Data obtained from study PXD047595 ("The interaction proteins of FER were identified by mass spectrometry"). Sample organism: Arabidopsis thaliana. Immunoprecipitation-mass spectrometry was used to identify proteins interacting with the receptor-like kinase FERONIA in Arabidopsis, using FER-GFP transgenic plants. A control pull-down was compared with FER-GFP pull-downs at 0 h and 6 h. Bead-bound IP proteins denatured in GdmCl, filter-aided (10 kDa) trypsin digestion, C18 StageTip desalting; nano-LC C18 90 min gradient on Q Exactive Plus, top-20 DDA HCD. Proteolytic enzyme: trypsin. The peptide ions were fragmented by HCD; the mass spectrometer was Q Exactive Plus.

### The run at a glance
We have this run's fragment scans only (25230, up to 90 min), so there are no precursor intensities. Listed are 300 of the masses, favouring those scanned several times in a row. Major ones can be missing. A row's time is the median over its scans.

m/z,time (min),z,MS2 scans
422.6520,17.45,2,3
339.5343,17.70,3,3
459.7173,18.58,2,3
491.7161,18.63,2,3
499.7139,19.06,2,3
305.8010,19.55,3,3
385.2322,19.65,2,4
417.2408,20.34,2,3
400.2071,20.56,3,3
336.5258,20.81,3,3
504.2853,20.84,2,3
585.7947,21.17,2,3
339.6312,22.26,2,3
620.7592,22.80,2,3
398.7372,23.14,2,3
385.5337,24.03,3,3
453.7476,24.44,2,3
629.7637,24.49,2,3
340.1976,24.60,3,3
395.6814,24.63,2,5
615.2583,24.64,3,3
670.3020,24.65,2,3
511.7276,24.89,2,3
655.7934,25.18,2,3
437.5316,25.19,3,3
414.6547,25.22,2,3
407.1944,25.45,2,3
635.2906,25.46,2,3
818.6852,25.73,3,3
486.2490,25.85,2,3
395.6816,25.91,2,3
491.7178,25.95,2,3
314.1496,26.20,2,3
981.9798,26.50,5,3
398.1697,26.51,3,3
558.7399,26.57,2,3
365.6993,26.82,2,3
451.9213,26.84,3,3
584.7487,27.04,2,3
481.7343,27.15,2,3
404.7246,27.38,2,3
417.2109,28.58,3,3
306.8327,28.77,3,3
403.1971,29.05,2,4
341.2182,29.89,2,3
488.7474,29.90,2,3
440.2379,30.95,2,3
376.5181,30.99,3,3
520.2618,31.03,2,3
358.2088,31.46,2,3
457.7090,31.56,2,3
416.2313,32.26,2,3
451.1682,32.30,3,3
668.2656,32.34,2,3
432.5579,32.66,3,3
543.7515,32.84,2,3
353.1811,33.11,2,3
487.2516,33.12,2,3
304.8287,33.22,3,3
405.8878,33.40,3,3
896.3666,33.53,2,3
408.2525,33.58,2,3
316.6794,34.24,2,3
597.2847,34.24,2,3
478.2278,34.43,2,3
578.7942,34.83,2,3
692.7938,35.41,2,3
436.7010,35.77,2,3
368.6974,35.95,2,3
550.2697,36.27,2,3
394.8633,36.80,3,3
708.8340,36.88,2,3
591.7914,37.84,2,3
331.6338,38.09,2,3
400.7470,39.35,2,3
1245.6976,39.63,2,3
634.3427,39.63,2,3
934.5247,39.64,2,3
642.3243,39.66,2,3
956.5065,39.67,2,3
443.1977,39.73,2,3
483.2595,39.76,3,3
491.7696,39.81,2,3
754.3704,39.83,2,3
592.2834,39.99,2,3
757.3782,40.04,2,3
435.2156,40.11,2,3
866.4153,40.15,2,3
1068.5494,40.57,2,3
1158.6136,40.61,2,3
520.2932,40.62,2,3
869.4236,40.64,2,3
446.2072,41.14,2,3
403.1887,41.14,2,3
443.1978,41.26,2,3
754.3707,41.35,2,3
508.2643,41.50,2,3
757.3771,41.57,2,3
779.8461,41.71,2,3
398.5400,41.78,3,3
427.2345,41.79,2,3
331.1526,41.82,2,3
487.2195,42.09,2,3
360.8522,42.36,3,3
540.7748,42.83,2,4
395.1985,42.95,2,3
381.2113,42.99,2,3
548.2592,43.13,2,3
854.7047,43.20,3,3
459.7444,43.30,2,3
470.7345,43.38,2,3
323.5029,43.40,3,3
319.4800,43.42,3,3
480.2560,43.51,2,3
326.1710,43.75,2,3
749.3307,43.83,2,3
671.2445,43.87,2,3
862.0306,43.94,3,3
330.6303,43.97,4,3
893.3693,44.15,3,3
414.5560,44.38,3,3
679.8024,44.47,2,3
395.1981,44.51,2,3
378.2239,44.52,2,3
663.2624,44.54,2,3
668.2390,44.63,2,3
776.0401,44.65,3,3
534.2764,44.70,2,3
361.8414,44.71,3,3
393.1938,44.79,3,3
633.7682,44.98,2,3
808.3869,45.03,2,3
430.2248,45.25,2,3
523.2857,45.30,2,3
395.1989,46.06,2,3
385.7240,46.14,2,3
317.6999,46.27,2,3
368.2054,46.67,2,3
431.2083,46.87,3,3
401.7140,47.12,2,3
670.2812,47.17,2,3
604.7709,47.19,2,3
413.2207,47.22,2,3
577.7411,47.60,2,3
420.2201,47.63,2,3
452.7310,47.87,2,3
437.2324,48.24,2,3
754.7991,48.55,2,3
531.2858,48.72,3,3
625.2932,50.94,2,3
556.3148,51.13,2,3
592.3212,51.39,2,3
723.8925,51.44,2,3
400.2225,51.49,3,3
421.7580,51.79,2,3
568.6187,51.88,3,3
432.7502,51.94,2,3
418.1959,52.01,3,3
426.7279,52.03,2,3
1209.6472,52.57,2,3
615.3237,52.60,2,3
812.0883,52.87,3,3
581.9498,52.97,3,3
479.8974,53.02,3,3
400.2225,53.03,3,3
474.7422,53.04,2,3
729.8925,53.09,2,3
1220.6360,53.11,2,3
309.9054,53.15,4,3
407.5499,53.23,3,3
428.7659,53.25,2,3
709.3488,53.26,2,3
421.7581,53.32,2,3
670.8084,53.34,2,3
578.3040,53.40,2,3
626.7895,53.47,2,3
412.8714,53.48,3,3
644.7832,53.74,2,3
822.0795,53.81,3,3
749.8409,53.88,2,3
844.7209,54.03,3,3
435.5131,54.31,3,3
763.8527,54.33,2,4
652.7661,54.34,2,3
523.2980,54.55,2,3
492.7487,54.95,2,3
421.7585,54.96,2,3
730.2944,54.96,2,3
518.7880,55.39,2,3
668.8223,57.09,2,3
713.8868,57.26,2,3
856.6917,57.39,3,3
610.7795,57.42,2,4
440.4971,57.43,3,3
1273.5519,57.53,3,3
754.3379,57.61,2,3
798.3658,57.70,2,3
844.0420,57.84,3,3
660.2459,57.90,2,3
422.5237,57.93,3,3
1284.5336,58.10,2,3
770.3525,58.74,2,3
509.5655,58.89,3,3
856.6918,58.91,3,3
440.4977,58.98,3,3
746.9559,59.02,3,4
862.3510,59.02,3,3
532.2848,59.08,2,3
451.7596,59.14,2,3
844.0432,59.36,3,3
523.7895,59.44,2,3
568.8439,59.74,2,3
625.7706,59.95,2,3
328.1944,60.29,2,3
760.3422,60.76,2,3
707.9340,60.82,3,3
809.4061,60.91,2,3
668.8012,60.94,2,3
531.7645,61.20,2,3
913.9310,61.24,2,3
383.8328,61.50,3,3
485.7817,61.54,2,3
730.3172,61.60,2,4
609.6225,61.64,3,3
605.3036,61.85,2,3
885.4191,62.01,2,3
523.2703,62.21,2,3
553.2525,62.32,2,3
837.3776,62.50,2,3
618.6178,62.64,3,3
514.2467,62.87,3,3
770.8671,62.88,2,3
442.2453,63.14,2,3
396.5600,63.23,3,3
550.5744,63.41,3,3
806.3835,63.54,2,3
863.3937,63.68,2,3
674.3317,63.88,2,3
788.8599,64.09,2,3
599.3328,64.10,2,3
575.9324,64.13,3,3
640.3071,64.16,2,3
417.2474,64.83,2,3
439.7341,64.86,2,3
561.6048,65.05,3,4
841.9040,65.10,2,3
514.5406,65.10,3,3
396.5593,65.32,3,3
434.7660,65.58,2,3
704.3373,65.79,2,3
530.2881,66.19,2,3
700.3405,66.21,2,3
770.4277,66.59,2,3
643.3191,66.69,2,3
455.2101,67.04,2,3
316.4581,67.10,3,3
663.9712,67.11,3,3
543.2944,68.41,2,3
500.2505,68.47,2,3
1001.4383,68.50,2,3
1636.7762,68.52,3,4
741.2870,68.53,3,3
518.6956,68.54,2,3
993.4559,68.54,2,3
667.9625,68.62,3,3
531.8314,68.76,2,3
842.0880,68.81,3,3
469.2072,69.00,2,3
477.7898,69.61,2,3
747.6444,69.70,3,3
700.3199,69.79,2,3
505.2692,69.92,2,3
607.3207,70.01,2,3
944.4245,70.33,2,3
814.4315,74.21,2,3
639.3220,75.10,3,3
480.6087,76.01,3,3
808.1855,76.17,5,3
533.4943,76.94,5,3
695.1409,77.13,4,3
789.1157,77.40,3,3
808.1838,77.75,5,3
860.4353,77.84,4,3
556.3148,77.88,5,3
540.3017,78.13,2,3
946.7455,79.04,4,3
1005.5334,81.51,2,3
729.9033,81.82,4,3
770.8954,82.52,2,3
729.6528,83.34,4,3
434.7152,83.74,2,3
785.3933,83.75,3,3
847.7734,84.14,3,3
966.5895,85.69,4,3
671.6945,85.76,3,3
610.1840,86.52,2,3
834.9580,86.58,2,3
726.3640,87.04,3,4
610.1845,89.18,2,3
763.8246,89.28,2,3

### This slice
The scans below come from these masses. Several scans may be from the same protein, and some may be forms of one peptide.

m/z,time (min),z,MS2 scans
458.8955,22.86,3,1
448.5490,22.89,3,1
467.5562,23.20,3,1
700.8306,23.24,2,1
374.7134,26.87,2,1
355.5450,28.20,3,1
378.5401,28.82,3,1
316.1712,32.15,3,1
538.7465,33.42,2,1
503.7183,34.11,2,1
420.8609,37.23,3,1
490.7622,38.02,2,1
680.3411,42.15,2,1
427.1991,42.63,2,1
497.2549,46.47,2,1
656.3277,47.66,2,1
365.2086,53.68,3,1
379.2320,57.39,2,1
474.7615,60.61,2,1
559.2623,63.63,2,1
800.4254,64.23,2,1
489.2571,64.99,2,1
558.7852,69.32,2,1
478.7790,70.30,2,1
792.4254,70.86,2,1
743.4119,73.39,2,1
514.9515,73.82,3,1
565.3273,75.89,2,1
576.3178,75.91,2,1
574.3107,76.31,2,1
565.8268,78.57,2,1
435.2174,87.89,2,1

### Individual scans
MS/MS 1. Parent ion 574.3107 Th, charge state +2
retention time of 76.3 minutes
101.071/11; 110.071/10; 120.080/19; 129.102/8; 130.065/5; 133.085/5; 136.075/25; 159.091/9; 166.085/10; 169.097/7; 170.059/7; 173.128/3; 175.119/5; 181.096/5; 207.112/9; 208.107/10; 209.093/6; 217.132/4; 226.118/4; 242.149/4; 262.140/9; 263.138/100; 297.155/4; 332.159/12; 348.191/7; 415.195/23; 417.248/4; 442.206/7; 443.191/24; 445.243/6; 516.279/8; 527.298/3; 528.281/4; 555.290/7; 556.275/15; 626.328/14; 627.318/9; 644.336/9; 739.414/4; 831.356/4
Call: QPAYLALQPF 99%
Protein: Glutathione S-transferase F9 (GSTF9, O80852)
Annotated peaks: 101.071 [a1+], 120.080 [imm. F], 136.075 [imm. Y], 166.085 [y1+], 169.097 [internal PA], 208.107 [b2-H2O+], 209.093 [b2-NH3+], 226.118 [b2+], 242.149 [internal LQ], 263.138 [y2+], 297.155 [b3+], 332.159 [internal PAY], 348.191 [internal AYL], 442.206 [b4-H2O+], 443.191 [b4-NH3+], 445.243 [internal PAYL], 516.279 [internal PAYLA], 555.290 [b5-H2O+], 556.275 [b5-NH3+], 626.328 [b6-H2O+], 627.318 [b6-NH3+], 644.336 [b6+], 739.414 [b7-H2O+]

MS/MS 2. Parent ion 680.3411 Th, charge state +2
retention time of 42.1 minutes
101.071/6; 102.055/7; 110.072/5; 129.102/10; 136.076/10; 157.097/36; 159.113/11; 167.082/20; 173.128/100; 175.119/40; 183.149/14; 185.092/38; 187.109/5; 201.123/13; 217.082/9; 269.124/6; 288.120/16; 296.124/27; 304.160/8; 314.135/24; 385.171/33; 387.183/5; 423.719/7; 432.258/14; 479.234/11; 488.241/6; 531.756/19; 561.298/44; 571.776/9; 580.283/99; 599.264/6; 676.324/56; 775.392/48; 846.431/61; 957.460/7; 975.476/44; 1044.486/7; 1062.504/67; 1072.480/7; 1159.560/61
Call: SLPSEAVDEKER 99%
Protein: Serine hydroxymethyltransferase 1, mitochondrial (SHM1, Q9SZJ5)
Annotated peaks: 102.055 [imm. E], 157.097 [internal PS-CO], 167.082 [internal PS-H2O], 173.128 [a2+], 175.119 [y1+], 185.092 [internal PS], 201.123 [b2+], 217.082 [internal SE], 288.120 [internal SEA], 296.124 [internal PSE-H2O], 304.160 [y2+], 314.135 [internal PSE], 385.171 [internal PSEA], 423.719 [y7++], 432.258 [y3+], 479.234 [y8-H2O++], 488.241 [y8++], 531.756 [y9++], 561.298 [y4+], 580.283 [y10++], 599.264 [internal PSEAVD], 676.324 [y5+], 775.392 [y6+], 846.431 [y7+], 957.460 [y8-H2O+], 975.476 [y8+], 1044.486 [y9-H2O+], 1062.504 [y9+], 1159.560 [y10+]

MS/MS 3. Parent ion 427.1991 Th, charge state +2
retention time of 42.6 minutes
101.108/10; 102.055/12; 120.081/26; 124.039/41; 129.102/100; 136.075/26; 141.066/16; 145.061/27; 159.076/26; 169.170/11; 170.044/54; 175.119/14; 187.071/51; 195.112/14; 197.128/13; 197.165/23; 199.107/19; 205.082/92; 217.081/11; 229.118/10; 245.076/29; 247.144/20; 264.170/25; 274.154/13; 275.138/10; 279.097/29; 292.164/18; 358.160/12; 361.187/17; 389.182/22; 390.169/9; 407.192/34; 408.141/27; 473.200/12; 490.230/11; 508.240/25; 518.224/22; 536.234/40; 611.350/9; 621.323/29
Call: KYDEIDA 95%
Protein: Elongation factor Tu, chloroplastic (TUFA, P17745)
Annotated peaks: 101.108 [a1+], 102.055 [imm. E], 136.075 [imm. Y], 187.071 [y2-H2O+], 205.082 [y2+], 264.170 [a2+], 274.154 [b2-H2O+], 275.138 [b2-NH3+], 292.164 [b2+], 358.160 [internal DEI], 389.182 [b3-H2O+], 390.169 [b3-NH3+], 407.192 [b3+], 408.141 [internal YDE], 508.240 [a4+], 518.224 [b4-H2O+], 536.234 [b4+]

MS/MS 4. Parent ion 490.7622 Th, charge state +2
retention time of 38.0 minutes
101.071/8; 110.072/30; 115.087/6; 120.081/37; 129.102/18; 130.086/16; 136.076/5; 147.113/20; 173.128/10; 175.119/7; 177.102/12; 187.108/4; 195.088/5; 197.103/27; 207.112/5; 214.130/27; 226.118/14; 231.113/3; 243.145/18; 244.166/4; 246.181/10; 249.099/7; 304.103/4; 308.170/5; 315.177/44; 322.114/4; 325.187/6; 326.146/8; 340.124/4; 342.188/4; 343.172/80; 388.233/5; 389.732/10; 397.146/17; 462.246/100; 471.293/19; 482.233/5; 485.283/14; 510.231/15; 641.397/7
Call: DSHGIPQVK 99%
Protein: hypothetical protein (AT9943_LOCUS14412, A0A7G2EYW1) (or a close relative)
Annotated peaks: 101.071 [imm. Q], 110.072 [imm. H], 129.102 [y1-H2O+], 130.086 [y1-NH3+], 147.113 [y1+], 246.181 [y2+], 308.170 [internal HGI], 322.114 [b3-H2O+], 325.187 [internal PQV], 340.124 [b3+], 389.732 [y7++], 397.146 [b4+], 471.293 [y4+], 482.233 [a5+], 510.231 [b5+], 641.397 [y6+]

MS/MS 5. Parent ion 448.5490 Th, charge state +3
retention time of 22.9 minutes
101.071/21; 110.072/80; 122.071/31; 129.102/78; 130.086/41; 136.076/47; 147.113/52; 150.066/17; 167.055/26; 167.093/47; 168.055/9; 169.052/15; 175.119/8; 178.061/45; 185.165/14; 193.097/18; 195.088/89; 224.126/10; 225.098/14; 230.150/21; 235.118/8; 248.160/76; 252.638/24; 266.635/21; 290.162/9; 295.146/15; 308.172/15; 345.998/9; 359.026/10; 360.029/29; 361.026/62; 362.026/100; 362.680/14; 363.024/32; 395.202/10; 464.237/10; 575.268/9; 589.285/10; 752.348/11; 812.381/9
Call: GHLSHGYQTDTK 99%
Protein: Serine hydroxymethyltransferase 1, mitochondrial (SHM1, Q9SZJ5) (or a close relative)
Annotated peaks: 101.071 [imm. Q], 110.072 [imm. H], 129.102 [y1-H2O+], 130.086 [y1-NH3+], 136.076 [imm. Y], 147.113 [y1+], 167.093 [a2+], 195.088 [b2+], 225.098 [internal SH], 230.150 [y2-H2O+], 248.160 [y2+], 266.635 [b5++], 290.162 [b3-H2O+], 295.146 [b6++], 308.172 [b3+], 395.202 [b4+], 464.237 [y4+], 575.268 [y5-NH3+], 589.285 [b6+], 752.348 [b7+], 812.381 [y7+]

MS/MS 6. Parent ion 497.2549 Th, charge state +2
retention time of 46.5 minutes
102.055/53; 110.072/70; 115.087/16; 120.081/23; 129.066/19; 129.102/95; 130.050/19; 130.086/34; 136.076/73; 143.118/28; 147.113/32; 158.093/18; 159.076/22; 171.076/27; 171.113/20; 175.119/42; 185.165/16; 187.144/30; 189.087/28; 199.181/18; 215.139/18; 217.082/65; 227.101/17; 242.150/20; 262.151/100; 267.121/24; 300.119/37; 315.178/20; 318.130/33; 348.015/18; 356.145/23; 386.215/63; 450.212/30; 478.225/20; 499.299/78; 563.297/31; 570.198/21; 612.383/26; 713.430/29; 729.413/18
Call: TDTLLAGM[Oxidation]R 99%
Protein: Alpha-dioxygenase 1 (DOX1, Q9SGH6)
Annotated peaks: 158.093 [y1-NH3+], 175.119 [y1+], 189.087 [a2+], 217.082 [b2+], 242.150 [internal LAG], 300.119 [b3-H2O+], 315.178 [y3-CH4SO+], 318.130 [b3+], 386.215 [y4-CH4SO+], 450.212 [y4+], 499.299 [y5-CH4SO+], 563.297 [y5+], 612.383 [y6-CH4SO+], 713.430 [y7-CH4SO+]

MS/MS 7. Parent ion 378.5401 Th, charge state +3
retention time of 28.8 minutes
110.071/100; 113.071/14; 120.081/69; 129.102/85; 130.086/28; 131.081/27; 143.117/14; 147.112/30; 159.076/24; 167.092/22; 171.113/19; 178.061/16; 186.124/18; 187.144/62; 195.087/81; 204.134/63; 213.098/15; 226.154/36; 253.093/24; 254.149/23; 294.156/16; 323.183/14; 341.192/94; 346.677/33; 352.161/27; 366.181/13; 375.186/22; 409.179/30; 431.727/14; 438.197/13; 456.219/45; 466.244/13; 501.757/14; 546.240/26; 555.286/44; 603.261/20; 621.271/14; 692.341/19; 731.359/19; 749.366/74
Call: IGTIGHVDHGK 99%
Protein: Elongation factor Tu, chloroplastic (TUFA, P17745)
Annotated peaks: 110.071 [imm. H], 129.102 [y1-H2O+], 130.086 [y1-NH3+], 131.081 [internal GT-CO], 143.117 [a2+], 147.112 [y1+], 159.076 [internal GT], 167.092 [internal GH-CO], 171.113 [b2+], 186.124 [y2-H2O+], 195.087 [internal GH], 204.134 [y2+], 253.093 [internal DH], 254.149 [b3-H2O+], 294.156 [internal GHV], 323.183 [y3-H2O+], 341.192 [y3+], 346.677 [y6++], 352.161 [internal HVD], 366.181 [y7-H2O++], 375.186 [y7++], 409.179 [internal GHVD], 431.727 [y8++], 456.219 [y4+], 501.757 [y10-H2O++], 555.286 [y5+], 692.341 [y6+], 731.359 [y7-H2O+], 749.366 [y7+]

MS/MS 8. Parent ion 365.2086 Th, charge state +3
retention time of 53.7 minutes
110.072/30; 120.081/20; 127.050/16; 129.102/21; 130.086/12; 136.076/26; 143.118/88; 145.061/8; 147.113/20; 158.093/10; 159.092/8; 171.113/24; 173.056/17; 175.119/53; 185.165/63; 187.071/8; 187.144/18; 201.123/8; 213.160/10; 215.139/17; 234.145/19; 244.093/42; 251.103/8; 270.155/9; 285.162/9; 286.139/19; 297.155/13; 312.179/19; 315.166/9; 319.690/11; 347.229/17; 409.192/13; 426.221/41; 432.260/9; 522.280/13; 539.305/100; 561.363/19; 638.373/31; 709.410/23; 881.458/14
Call: VLGDAVLNHR 99%
Protein: Alpha-amylase 3, chloroplastic (AMY3, Q94A41)
Annotated peaks: 110.072 [imm. H], 143.118 [internal LG-CO], 145.061 [internal GD-CO], 158.093 [y1-NH3+], 171.113 [internal LG], 173.056 [internal GD], 175.119 [y1+], 185.165 [a2+], 187.071 [internal DA], 213.160 [b2+], 244.093 [internal GDA], 270.155 [y4++], 286.139 [internal LGD], 312.179 [y2+], 319.690 [y5++], 409.192 [y3-NH3+], 426.221 [y3+], 522.280 [y4-NH3+], 539.305 [y4+], 638.373 [y5+], 709.410 [y6+], 881.458 [y8+]

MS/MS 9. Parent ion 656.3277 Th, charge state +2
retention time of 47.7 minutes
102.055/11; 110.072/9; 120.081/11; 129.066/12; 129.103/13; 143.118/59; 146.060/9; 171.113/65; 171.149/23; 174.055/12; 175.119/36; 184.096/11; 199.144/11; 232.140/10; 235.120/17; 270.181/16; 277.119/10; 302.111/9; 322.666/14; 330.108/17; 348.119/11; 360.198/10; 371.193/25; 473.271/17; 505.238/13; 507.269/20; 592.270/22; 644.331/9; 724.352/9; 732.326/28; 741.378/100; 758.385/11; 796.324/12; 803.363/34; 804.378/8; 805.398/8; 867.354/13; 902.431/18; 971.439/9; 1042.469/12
Call: AVVADDPHFQGR 99%
Protein: Alpha-amylase 3, chloroplastic (AMY3, Q94A41)
Annotated peaks: 110.072 [imm. H], 120.081 [imm. F], 143.118 [a2+], 171.113 [b2+], 171.149 [internal VV-CO], 175.119 [y1+], 199.144 [internal VV], 232.140 [y2+], 235.120 [internal PH], 270.181 [b3+], 360.198 [y3+], 371.193 [y6++], 507.269 [y4+], 644.331 [y5+], 724.352 [y6-NH3+], 741.378 [y6+], 971.439 [y8+], 1042.469 [y9+]

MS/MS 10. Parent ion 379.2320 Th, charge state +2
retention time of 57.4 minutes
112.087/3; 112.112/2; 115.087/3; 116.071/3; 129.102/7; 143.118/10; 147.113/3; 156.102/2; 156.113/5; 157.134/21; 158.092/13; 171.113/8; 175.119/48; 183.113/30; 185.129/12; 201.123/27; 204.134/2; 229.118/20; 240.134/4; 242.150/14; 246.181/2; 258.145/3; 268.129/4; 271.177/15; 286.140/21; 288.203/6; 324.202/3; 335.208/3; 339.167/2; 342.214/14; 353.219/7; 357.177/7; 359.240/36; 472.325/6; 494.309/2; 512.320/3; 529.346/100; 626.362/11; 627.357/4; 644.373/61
Call: LGVEALR 80%
Protein: Coatomer subunit alpha-1 (At1g62020, Q94A40) (or a close relative), if the peptide is right
Annotated peaks: 112.087 [imm. R-NH3], 143.118 [a2+], 157.134 [internal AL-CO], 158.092 [y1-NH3+], 171.113 [b2+], 175.119 [y1+], 185.129 [internal AL], 201.123 [internal VE-CO], 229.118 [internal VE], 268.129 [internal GVE-H2O], 271.177 [y2-NH3+], 286.140 [internal GVE], 288.203 [y2+], 342.214 [y3-NH3+], 357.177 [internal GVEA], 359.240 [y3+], 626.362 [y6-H2O+], 644.373 [y6+]

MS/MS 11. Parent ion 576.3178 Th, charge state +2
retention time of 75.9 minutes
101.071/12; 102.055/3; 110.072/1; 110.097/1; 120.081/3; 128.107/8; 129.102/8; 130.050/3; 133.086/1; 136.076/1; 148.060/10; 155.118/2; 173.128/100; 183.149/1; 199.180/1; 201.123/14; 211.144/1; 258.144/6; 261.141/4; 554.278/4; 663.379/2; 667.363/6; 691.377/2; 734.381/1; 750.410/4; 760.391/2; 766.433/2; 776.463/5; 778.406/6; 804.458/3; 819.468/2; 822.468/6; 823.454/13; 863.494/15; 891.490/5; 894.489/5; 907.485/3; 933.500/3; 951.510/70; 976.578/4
Call: no peptide assigned

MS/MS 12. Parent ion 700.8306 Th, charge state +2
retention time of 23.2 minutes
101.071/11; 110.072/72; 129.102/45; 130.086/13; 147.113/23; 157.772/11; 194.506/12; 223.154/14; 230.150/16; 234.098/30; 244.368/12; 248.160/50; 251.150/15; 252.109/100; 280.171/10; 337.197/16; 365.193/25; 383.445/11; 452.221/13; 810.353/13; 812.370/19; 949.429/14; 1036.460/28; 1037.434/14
Relative to scan 5, the neutral mass is about 57.02 Da heavier. The peaks in common include that scan's y1+, y2+ and y7+. Moved by the same mass: scan 5's b2+ to 252.109 (b3+ here), b3+ to 365.193 (b4+ here), b4+ to 452.221 (b5+ here).
Call: GGHLSHGYQTDTK 99%
Protein: Serine hydroxymethyltransferase 1, mitochondrial (SHM1, Q9SZJ5) (or a close relative)
Annotated peaks: 101.071 [imm. Q], 110.072 [imm. H], 129.102 [y1-H2O+], 130.086 [y1-NH3+], 147.113 [y1+], 223.154 [internal HL-CO], 230.150 [y2-H2O+], 234.098 [b3-H2O+], 248.160 [y2+], 251.150 [internal HL], 252.109 [b3+], 337.197 [a4+], 365.193 [b4+], 452.221 [b5+], 812.370 [y7+], 949.429 [y8+], 1036.460 [y9+]

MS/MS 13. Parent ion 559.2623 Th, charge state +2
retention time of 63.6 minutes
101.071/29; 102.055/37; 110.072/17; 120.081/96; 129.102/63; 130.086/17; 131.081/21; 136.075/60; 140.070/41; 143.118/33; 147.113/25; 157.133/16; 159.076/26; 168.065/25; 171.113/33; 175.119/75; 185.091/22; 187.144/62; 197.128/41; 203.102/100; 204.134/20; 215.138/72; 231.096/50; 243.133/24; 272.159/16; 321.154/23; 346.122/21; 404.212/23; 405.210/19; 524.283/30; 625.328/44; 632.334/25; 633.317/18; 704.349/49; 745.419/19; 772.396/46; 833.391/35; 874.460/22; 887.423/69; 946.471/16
Call: TEDFTSVYR 99%
Protein: Alpha-dioxygenase 1 (DOX1, Q9SGH6)
Annotated peaks: 102.055 [imm. E], 120.081 [imm. F], 136.075 [imm. Y], 175.119 [y1+], 203.102 [a2+], 231.096 [b2+], 321.154 [y2-NH3+], 346.122 [b3+], 524.283 [y4+], 625.328 [y5+], 772.396 [y6+], 887.423 [y7+]

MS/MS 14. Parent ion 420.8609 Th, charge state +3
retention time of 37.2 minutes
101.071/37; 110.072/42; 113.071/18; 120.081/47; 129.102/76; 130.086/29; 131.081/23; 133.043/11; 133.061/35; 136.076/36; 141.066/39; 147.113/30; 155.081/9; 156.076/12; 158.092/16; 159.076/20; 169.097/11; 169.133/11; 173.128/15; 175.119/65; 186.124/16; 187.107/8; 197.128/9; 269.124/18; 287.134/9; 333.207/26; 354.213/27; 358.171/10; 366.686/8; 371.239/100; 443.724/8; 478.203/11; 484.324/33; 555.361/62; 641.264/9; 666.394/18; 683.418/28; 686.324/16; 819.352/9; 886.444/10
Call: VDC[Carbamidomethyl]PGHADYVK 65%
Protein: Elongation factor Tu, chloroplastic (TUFA, P17745), if the peptide is right
Annotated peaks: 110.072 [imm. H], 129.102 [y1-H2O+], 130.086 [y1-NH3+], 133.043 [imm. C(cam)], 136.076 [imm. Y], 147.113 [y1+], 187.107 [a2+], 358.171 [y6-NH3++], 366.686 [y6++], 443.724 [y8++], 886.444 [y8+]

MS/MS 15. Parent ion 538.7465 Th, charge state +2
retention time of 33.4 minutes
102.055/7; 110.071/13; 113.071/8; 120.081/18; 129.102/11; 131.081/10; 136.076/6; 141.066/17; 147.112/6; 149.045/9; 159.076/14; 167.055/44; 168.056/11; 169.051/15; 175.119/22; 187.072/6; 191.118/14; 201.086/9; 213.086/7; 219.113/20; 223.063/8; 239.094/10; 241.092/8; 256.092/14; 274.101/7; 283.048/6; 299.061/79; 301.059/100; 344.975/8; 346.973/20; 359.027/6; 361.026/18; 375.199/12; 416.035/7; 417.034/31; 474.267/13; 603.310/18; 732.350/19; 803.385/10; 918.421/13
Call: GTDAEEVAER 99%
Protein: ATP phosphoribosyltransferase 2, chloroplastic (HISN1B, Q8GSJ1)
Annotated peaks: 102.055 [imm. E], 131.081 [a2+], 141.066 [b2-H2O+], 159.076 [b2+], 175.119 [y1+], 256.092 [b3-H2O+], 274.101 [b3+], 375.199 [y3+], 474.267 [y4+], 603.310 [y5+], 732.350 [y6+], 803.385 [y7+], 918.421 [y8+]

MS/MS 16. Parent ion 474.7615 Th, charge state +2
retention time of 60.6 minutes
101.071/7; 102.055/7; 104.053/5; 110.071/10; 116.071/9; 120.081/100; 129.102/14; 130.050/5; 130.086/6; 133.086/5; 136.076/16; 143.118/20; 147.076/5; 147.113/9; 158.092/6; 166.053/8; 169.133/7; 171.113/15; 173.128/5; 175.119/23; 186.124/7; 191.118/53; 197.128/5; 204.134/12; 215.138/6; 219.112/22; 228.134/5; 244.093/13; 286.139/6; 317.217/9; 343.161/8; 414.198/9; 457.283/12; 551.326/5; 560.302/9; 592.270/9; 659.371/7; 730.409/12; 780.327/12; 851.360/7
Call: AFAVDQIGK 99%
Protein: Probable ribose-5-phosphate isomerase 3, chloroplastic (RPI3, Q9S726)
Annotated peaks: 101.071 [imm. Q], 120.081 [imm. F], 129.102 [y1-H2O+], 130.086 [y1-NH3+], 143.118 [internal AV-CO], 147.113 [y1+], 171.113 [internal AV], 186.124 [y2-H2O+], 191.118 [a2+], 204.134 [y2+], 219.112 [b2+], 244.093 [internal DQ], 286.139 [internal AVD], 317.217 [y3+], 343.161 [internal VDQ], 414.198 [internal AVDQ], 560.302 [y5+], 659.371 [y6+], 730.409 [y7+]

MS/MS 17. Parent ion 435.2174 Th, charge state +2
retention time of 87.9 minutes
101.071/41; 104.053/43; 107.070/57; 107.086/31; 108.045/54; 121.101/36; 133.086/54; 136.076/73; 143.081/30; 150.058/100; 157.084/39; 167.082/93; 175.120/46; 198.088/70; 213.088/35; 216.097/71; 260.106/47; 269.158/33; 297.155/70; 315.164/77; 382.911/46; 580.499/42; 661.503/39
Call: no peptide assigned

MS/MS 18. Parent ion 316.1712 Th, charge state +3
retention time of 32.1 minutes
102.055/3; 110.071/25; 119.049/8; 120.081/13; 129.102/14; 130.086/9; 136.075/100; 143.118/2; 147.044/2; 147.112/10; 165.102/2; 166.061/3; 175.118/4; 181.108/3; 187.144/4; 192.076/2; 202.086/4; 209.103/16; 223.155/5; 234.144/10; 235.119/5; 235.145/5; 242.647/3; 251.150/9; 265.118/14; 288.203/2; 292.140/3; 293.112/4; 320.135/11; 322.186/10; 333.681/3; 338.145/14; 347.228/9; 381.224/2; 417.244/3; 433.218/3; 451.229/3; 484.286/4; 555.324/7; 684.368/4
Call: VYEAHLSK 99%
Protein: Glutathione S-transferase F9 (GSTF9, O80852)
Annotated peaks: 102.055 [imm. E], 110.071 [imm. H], 129.102 [y1-H2O+], 130.086 [y1-NH3+], 136.075 [imm. Y], 147.112 [y1+], 181.108 [internal AH-CO], 209.103 [internal AH], 223.155 [internal HL-CO], 234.144 [y2+], 235.145 [a2+], 242.647 [y4++], 251.150 [internal HL], 265.118 [internal YE-CO], 293.112 [internal YE], 320.135 [internal EAH-H2O], 322.186 [internal AHL], 333.681 [y6-H2O++], 338.145 [internal EAH], 347.228 [y3+], 451.229 [internal EAHL], 484.286 [y4+], 555.324 [y5+], 684.368 [y6+]

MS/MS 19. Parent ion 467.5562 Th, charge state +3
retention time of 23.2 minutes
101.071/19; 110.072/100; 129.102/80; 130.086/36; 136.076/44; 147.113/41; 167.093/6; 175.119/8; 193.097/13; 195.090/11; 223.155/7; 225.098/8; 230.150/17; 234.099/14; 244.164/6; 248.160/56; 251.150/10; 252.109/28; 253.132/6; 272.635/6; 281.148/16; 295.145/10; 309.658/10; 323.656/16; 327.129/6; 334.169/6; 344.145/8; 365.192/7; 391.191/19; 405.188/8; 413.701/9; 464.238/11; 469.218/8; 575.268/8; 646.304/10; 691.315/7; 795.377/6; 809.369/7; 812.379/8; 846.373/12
Same neutral mass as scan 12, at another charge and at about the same time. Shared peaks include scan 12's b3+, b4+, y1+, y2+ and y7+.
Call: GGHLSHGYQTDTK 99%
Protein: Serine hydroxymethyltransferase 1, mitochondrial (SHM1, Q9SZJ5) (or a close relative)
Annotated peaks: 101.071 [imm. Q], 110.072 [imm. H], 129.102 [y1-H2O+], 130.086 [y1-NH3+], 136.076 [imm. Y], 147.113 [y1+], 223.155 [internal HL-CO], 225.098 [internal SH], 230.150 [y2-H2O+], 234.099 [b3-H2O+], 248.160 [y2+], 251.150 [internal HL], 252.109 [b3+], 295.145 [b6++], 323.656 [b7++], 365.192 [b4+], 405.188 [b8++], 464.238 [y4+], 469.218 [b9++], 575.268 [y5-NH3+], 646.304 [b7+], 809.369 [b8+], 812.379 [y7+]

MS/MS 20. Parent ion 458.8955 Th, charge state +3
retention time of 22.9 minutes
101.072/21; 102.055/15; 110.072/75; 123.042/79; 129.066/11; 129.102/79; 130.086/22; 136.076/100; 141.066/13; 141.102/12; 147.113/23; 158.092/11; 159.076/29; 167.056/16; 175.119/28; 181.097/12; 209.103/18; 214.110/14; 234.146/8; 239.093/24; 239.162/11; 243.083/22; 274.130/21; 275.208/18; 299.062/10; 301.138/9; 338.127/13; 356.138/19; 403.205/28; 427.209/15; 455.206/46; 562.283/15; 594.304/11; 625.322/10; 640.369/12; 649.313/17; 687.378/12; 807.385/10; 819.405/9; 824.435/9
Call: HAM[Oxidation]VLGTSGDDKK 99%
Protein: hypothetical protein (AT9943_LOCUS14412, A0A7G2EYW1)
Annotated peaks: 110.072 [imm. H], 129.102 [y1-H2O+], 130.086 [y1-NH3+], 147.113 [y1+], 209.103 [b2+], 275.208 [y2+], 338.127 [b3-H2O+], 356.138 [b3+], 427.209 [a4+], 455.206 [b4+], 562.283 [y5+], 649.313 [y6+], 807.385 [y8+]

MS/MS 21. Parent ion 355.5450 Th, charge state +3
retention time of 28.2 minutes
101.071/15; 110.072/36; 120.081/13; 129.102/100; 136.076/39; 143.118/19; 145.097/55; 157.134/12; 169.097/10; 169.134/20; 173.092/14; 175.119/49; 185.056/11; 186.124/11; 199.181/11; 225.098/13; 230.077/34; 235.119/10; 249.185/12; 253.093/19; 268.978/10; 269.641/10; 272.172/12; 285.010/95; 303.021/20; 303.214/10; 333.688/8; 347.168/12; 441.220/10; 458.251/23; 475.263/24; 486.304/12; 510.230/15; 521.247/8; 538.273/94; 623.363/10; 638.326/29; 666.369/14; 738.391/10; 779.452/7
Call: TALLKPHER 99%
Protein: Serine hydroxymethyltransferase 1, mitochondrial (SHM1, Q9SZJ5) (or a close relative)
Annotated peaks: 110.072 [imm. H], 145.097 [a2+], 173.092 [b2+], 175.119 [y1+], 269.641 [y4++], 333.688 [y5++], 441.220 [y3+], 521.247 [y4-NH3+], 538.273 [y4+], 666.369 [y5+], 779.452 [y6+]

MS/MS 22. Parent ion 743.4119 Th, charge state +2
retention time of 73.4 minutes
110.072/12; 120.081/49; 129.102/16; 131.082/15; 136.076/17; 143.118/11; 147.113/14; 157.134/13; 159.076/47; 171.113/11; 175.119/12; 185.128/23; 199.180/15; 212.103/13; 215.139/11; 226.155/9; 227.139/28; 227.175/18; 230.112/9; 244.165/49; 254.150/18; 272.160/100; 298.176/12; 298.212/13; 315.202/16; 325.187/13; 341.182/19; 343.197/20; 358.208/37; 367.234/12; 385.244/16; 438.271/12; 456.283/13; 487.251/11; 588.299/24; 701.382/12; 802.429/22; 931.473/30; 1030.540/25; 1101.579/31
Call: SALLAVETLTENPK 99%
Protein: Elongation factor Tu, chloroplastic (TUFA, P17745)
Annotated peaks: 129.102 [y1-H2O+], 131.082 [a2+], 143.118 [internal AV-CO], 147.113 [y1+], 157.134 [internal AL-CO], 159.076 [b2+], 171.113 [internal AV], 185.128 [internal AL], 199.180 [internal LL-CO], 212.103 [internal NP], 215.139 [internal TL], 226.155 [y2-H2O+], 227.139 [y2-NH3+], 227.175 [internal LL], 244.165 [y2+], 254.150 [b3-H2O+], 272.160 [b3+], 298.212 [internal ALL], 341.182 [y3-NH3+], 358.208 [y3+], 367.234 [b4-H2O+], 385.244 [b4+], 438.271 [b5-H2O+], 456.283 [b5+], 487.251 [y4+], 588.299 [y5+], 701.382 [y6+], 802.429 [y7+], 931.473 [y8+], 1030.540 [y9+], 1101.579 [y10+]

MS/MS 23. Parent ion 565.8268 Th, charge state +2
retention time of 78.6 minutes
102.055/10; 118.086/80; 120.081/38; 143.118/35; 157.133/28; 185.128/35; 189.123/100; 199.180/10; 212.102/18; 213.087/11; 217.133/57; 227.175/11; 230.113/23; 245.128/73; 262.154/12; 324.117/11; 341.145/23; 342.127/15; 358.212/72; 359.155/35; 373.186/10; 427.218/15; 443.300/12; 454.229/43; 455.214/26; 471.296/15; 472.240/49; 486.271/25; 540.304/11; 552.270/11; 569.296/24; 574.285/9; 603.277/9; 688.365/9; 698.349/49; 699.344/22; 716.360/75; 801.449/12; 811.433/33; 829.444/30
Call: QTELPFLLAV 99%
Protein: Elongation factor Tu, chloroplastic (TUFA, P17745)
Annotated peaks: 102.055 [imm. E], 118.086 [y1+], 120.081 [imm. F], 157.133 [internal LA-CO], 185.128 [internal LA], 189.123 [y2+], 199.180 [internal LL-CO], 212.102 [b2-H2O+], 213.087 [b2-NH3+], 217.133 [internal PF-CO], 227.175 [internal LL], 230.113 [b2+], 245.128 [internal PF], 341.145 [b3-H2O+], 342.127 [b3-NH3+], 358.212 [internal LPF], 359.155 [b3+], 454.229 [b4-H2O+], 455.214 [b4-NH3+], 471.296 [internal LPFL], 472.240 [b4+], 552.270 [b5-NH3+], 569.296 [b5+], 688.365 [a6+], 698.349 [b6-H2O+], 716.360 [b6+], 801.449 [a7+], 811.433 [b7-H2O+], 829.444 [b7+]

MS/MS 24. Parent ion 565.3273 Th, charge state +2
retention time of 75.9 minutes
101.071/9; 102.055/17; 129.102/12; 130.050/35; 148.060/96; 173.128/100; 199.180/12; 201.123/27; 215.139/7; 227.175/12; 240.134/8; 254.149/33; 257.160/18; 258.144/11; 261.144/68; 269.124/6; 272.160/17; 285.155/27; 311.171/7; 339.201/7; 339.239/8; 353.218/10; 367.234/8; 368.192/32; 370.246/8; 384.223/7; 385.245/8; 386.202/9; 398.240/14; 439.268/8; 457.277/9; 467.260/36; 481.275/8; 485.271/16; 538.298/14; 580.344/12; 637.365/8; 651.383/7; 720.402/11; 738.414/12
Call: TVGAGVIGTILE 99%
Protein: Elongation factor Tu, chloroplastic (TUFA, P17745)
Annotated peaks: 102.055 [imm. E], 130.050 [y1-H2O+], 148.060 [y1+], 173.128 [a2+], 199.180 [internal IL-CO], 201.123 [b2+], 215.139 [internal TI], 227.175 [internal IL], 240.134 [b3-H2O+], 254.149 [internal IGT-H2O], 258.144 [b3+], 261.144 [y2+], 272.160 [internal IGT], 285.155 [internal VGAG], 311.171 [b4-H2O+], 368.192 [b5-H2O+], 385.245 [internal IGTI], 386.202 [b5+], 457.277 [a6+], 467.260 [b6-H2O+], 485.271 [b6+], 580.344 [b7-H2O+], 637.365 [b8-H2O+], 738.414 [b9-H2O+]

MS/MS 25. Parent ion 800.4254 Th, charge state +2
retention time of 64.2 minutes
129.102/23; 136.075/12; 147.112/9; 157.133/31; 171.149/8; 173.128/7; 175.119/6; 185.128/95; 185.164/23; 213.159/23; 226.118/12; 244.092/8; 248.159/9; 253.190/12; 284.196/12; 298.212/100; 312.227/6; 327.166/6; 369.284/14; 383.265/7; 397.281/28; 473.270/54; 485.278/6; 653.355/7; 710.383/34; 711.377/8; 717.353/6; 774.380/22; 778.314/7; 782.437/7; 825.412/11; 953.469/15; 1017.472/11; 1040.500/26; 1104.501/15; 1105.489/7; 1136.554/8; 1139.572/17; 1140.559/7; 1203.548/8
Call: AILVVSGADGPM[Oxidation]PQTK 98%
Protein: Elongation factor Tu, chloroplastic (TUFA, P17745)
Annotated peaks: 129.102 [y1-H2O+], 147.112 [y1+], 157.133 [a2+], 185.128 [b2+], 185.164 [internal LV-CO], 213.159 [internal LV], 226.118 [internal PQ], 244.092 [internal GAD], 248.159 [y2+], 298.212 [b3+], 312.227 [internal LVV], 327.166 [internal PQT], 369.284 [a4+], 397.281 [b4+], 473.270 [y4+], 710.383 [y7-CH4SO+], 717.353 [y6+], 774.380 [y7+], 825.412 [y8-CH4SO+], 953.469 [y10-CH4SO+], 1017.472 [y10+], 1040.500 [y11-CH4SO+], 1104.501 [y11+], 1139.572 [y12-CH4SO+]

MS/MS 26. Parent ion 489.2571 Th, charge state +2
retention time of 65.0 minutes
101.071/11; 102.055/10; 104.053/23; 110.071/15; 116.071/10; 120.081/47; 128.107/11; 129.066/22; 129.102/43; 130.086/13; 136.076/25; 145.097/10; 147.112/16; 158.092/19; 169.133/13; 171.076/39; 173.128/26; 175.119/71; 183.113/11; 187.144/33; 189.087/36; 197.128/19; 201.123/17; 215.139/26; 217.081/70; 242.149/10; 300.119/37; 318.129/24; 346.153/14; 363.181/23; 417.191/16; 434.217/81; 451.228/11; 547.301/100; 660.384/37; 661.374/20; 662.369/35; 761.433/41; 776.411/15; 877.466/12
Relative to scan 6, this peptide measures about 16.00 Da lighter. Shared peaks include that scan's b2+, b3+ and y1+. Moved by the same mass: scan 6's y4+ to 434.217, y5+ to 547.301.
Call: TDTLLAGMR 99%
Protein: Alpha-dioxygenase 1 (DOX1, Q9SGH6)
Annotated peaks: 101.071 [internal AG-CO], 104.053 [imm. M], 129.066 [internal AG], 158.092 [y1-NH3+], 175.119 [y1+], 187.144 [internal TL-CO], 189.087 [a2+], 197.128 [internal TL-H2O], 215.139 [internal TL], 217.081 [b2+], 242.149 [internal LAG], 300.119 [b3-H2O+], 318.129 [b3+], 346.153 [y3-NH3+], 363.181 [y3+], 417.191 [y4-NH3+], 434.217 [y4+], 547.301 [y5+], 660.384 [y6+], 761.433 [y7+]

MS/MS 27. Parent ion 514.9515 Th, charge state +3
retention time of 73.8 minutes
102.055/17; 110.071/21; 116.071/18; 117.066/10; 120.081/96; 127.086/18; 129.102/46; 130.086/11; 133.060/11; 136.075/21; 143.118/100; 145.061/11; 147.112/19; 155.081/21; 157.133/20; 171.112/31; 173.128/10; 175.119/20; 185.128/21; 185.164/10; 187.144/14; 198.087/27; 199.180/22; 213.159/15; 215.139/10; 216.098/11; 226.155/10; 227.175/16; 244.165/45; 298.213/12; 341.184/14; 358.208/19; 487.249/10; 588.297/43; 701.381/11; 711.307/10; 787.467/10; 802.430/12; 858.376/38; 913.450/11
Against scan 22, the neutral mass is about 57.02 Da heavier. Shared peaks include scan 22's y1+, y2+, y3+, y4+, y5+, y6+ and y7+. Moved by the same mass: that scan's b2+ to 216.098 (b3+ here).
Call: GSALLAVETLTENPK 99%
Protein: Elongation factor Tu, chloroplastic (TUFA, P17745)
Annotated peaks: 102.055 [imm. E], 117.066 [a2+], 129.102 [y1-H2O+], 130.086 [y1-NH3+], 145.061 [b2+], 147.112 [y1+], 198.087 [b3-H2O+], 216.098 [b3+], 226.155 [y2-H2O+], 244.165 [y2+], 298.213 [internal ALL], 341.184 [y3-NH3+], 358.208 [y3+], 487.249 [y4+], 588.297 [y5+], 701.381 [y6+], 802.430 [y7+]

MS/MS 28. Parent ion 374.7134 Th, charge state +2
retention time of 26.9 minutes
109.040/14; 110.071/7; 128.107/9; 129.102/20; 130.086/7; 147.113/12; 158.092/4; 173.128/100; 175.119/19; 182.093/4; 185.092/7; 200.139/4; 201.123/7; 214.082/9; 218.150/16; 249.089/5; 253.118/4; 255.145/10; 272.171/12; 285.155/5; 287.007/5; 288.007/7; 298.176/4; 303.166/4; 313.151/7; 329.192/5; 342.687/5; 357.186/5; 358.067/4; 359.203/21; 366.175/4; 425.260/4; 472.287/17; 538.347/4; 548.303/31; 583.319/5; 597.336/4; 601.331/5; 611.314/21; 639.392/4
Call: SIDKSAK 30%
Annotated peaks: 129.102 [y1-H2O+], 130.086 [y1-NH3+], 147.113 [y1+], 173.128 [a2+], 200.139 [y2-H2O+], 201.123 [b2+], 218.150 [y2+], 548.303 [y5+]

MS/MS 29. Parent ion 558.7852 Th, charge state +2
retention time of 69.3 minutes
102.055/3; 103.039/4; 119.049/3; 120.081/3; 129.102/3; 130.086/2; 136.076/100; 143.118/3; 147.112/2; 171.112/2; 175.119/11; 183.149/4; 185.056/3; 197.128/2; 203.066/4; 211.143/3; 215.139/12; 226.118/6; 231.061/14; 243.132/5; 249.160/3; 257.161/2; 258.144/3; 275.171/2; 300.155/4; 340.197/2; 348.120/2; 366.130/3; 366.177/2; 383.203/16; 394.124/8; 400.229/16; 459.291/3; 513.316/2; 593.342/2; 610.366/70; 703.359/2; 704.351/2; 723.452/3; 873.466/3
Call: DDYIPIPQR 99%
Protein: Elongation factor Tu, chloroplastic (TUFA, P17745)
Annotated peaks: 136.076 [imm. Y], 175.119 [y1+], 183.149 [internal IP-CO], 203.066 [a2+], 211.143 [internal IP], 226.118 [internal PQ], 231.061 [b2+], 257.161 [y4++], 366.130 [a3+], 383.203 [y3-NH3+], 394.124 [b3+], 400.229 [y3+], 513.316 [y4+], 593.342 [y5-NH3+], 610.366 [y5+], 723.452 [y6+]

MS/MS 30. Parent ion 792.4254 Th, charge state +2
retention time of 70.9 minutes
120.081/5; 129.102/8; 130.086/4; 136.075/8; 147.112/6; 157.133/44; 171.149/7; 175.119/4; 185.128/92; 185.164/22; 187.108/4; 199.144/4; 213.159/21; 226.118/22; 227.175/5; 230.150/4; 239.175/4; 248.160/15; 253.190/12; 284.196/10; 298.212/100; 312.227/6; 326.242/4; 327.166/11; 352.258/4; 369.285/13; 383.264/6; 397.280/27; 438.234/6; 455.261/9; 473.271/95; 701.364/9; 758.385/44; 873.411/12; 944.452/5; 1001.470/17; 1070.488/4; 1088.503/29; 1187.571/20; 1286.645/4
Compared with scan 25, this peptide measures about 16.00 Da lighter. Shared peaks include scan 25's b2+, b3+, b4+, y1+, y2+ and y4+. Moved by the same mass: scan 25's y6+ to 701.364, y7+ to 758.385, y10+ to 1001.470, y11+ to 1088.503.
Call: AILVVSGADGPMPQTK 99%
Protein: Elongation factor Tu, chloroplastic (TUFA, P17745)
Annotated peaks: 129.102 [y1-H2O+], 130.086 [y1-NH3+], 147.112 [y1+], 157.133 [a2+], 171.149 [internal VV-CO], 185.128 [b2+], 185.164 [internal LV-CO], 187.108 [internal VS], 199.144 [internal VV], 213.159 [internal LV], 226.118 [internal PQ], 227.175 [internal IL], 230.150 [y2-H2O+], 248.160 [y2+], 298.212 [b3+], 312.227 [internal LVV], 326.242 [internal ILV], 327.166 [internal PQT], 369.285 [a4+], 397.280 [b4+], 455.261 [y4-H2O+], 473.271 [y4+], 701.364 [y6+], 758.385 [y7+], 873.411 [y8+], 944.452 [y9+], 1001.470 [y10+], 1070.488 [y11-H2O+], 1088.503 [y11+], 1187.571 [y12+], 1286.645 [y13+]

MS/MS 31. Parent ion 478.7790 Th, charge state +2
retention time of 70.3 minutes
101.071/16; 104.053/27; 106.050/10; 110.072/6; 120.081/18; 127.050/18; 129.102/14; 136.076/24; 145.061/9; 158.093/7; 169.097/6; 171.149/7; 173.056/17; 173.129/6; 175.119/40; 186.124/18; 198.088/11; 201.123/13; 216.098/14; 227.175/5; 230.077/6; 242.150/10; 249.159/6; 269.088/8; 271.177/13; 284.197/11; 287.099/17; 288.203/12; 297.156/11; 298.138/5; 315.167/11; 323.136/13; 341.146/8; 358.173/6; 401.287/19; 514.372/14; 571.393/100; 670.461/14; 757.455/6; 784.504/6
Call: GDNVGLLLR 99%
Protein: Elongation factor Tu, chloroplastic (TUFA, P17745)
Annotated peaks: 145.061 [a2+], 158.093 [y1-NH3+], 173.056 [b2+], 175.119 [y1+], 227.175 [internal LL], 230.077 [internal DN], 269.088 [b3-H2O+], 271.177 [y2-NH3+], 284.197 [internal GLL], 287.099 [b3+], 288.203 [y2+], 401.287 [y3+], 514.372 [y4+], 571.393 [y5+], 670.461 [y6+], 784.504 [y7+]

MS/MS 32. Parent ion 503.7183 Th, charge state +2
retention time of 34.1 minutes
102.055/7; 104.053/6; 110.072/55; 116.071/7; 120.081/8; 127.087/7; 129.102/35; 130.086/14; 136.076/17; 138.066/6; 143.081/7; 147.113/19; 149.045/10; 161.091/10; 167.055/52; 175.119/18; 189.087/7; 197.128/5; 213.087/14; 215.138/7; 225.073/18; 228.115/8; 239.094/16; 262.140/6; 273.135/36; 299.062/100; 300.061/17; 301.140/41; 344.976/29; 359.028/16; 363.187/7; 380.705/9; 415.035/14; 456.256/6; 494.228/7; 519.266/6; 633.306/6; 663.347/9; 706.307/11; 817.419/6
Call: HYPDMTDK 99%
Protein: Alpha-dioxygenase 1 (DOX1, Q9SGH6)
Annotated peaks: 104.053 [imm. M], 110.072 [imm. H], 129.102 [y1-H2O+], 130.086 [y1-NH3+], 136.076 [imm. Y], 147.113 [y1+], 262.140 [y2+], 273.135 [a2+], 363.187 [y3+], 494.228 [y4+], 706.307 [y6+]

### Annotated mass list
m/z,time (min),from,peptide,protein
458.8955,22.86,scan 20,HAM[Oxidation]VLGTSGDDKK,hypothetical protein (A0A7G2EYW1)
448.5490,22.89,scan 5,GHLSHGYQTDTK,SHM1 (or a close relative)
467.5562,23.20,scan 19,GGHLSHGYQTDTK,SHM1 (or a close relative)
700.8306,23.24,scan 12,GGHLSHGYQTDTK,SHM1 (or a close relative)
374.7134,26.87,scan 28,SIDKSAK (only a guess),-
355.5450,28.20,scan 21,TALLKPHER,SHM1 (or a close relative)
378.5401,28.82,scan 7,IGTIGHVDHGK,TUFA
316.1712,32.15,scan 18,VYEAHLSK,GSTF9
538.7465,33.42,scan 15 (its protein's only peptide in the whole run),GTDAEEVAER,HISN1B (rests on one peptide)
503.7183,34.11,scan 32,HYPDMTDK,DOX1
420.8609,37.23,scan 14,VDC[Carbamidomethyl]PGHADYVK (uncertain),"TUFA, if the peptide is right"
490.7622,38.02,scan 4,DSHGIPQVK,hypothetical protein (A0A7G2EYW1) (or a close relative)
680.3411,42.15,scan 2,SLPSEAVDEKER,SHM1
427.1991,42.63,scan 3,KYDEIDA,TUFA
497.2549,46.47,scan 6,TDTLLAGM[Oxidation]R,DOX1
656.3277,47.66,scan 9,AVVADDPHFQGR,AMY3
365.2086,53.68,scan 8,VLGDAVLNHR,AMY3
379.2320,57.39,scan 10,LGVEALR (uncertain),"At1g62020 (or a close relative), if the peptide is right"
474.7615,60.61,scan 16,AFAVDQIGK,RPI3
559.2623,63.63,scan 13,TEDFTSVYR,DOX1
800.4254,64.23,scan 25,AILVVSGADGPM[Oxidation]PQTK,TUFA
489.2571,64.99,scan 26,TDTLLAGMR,DOX1
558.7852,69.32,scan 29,DDYIPIPQR,TUFA
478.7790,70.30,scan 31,GDNVGLLLR,TUFA
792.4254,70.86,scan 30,AILVVSGADGPMPQTK,TUFA
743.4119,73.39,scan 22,SALLAVETLTENPK,TUFA
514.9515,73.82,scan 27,GSALLAVETLTENPK,TUFA
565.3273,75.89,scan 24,TVGAGVIGTILE,TUFA
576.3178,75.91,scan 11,not assigned,-
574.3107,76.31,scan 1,QPAYLALQPF,GSTF9
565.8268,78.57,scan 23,QTELPFLLAV,TUFA
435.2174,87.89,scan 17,not assigned,-

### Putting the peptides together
- Scans 1 and 18: 2 peptides of Glutathione S-transferase F9 (GSTF9, O80852). These scans cover residues 41-50 and 145-152 of its 215 residues.
- Scans 2, 5, 12, 19 and 21: 4 peptides of Serine hydroxymethyltransferase 1, mitochondrial (SHM1, Q9SZJ5). These scans cover residues 31-42, 158-166 and 175-187 of its 517 residues. 3 of the peptides could also come from a close relative.
- Scans 3, 7, 22, 23, 24, 25, 27, 29, 30 and 31: 9 peptides of Elongation factor Tu, chloroplastic (TUFA, P17745). These scans cover residues 82-92, 113-119, 169-184, 240-254, 274-292, 349-357 and 465-476 of its 476 residues. Scan 14 may belong here too.
- Scans 4 and 20: 2 peptides of hypothetical protein (AT9943_LOCUS14412, A0A7G2EYW1). These scans cover residues 406-418 and 478-486 of its 573 residues. 1 of the peptides could also come from a close relative.
- Scans 6, 13, 26 and 32: 3 peptides of Alpha-dioxygenase 1 (DOX1, Q9SGH6). These scans cover residues 329-337, 379-387 and 603-610 of its 639 residues.
- Scans 8 and 9: 2 peptides of Alpha-amylase 3, chloroplastic (AMY3, Q94A41). These scans cover residues 577-586 and 610-621 of its 887 residues.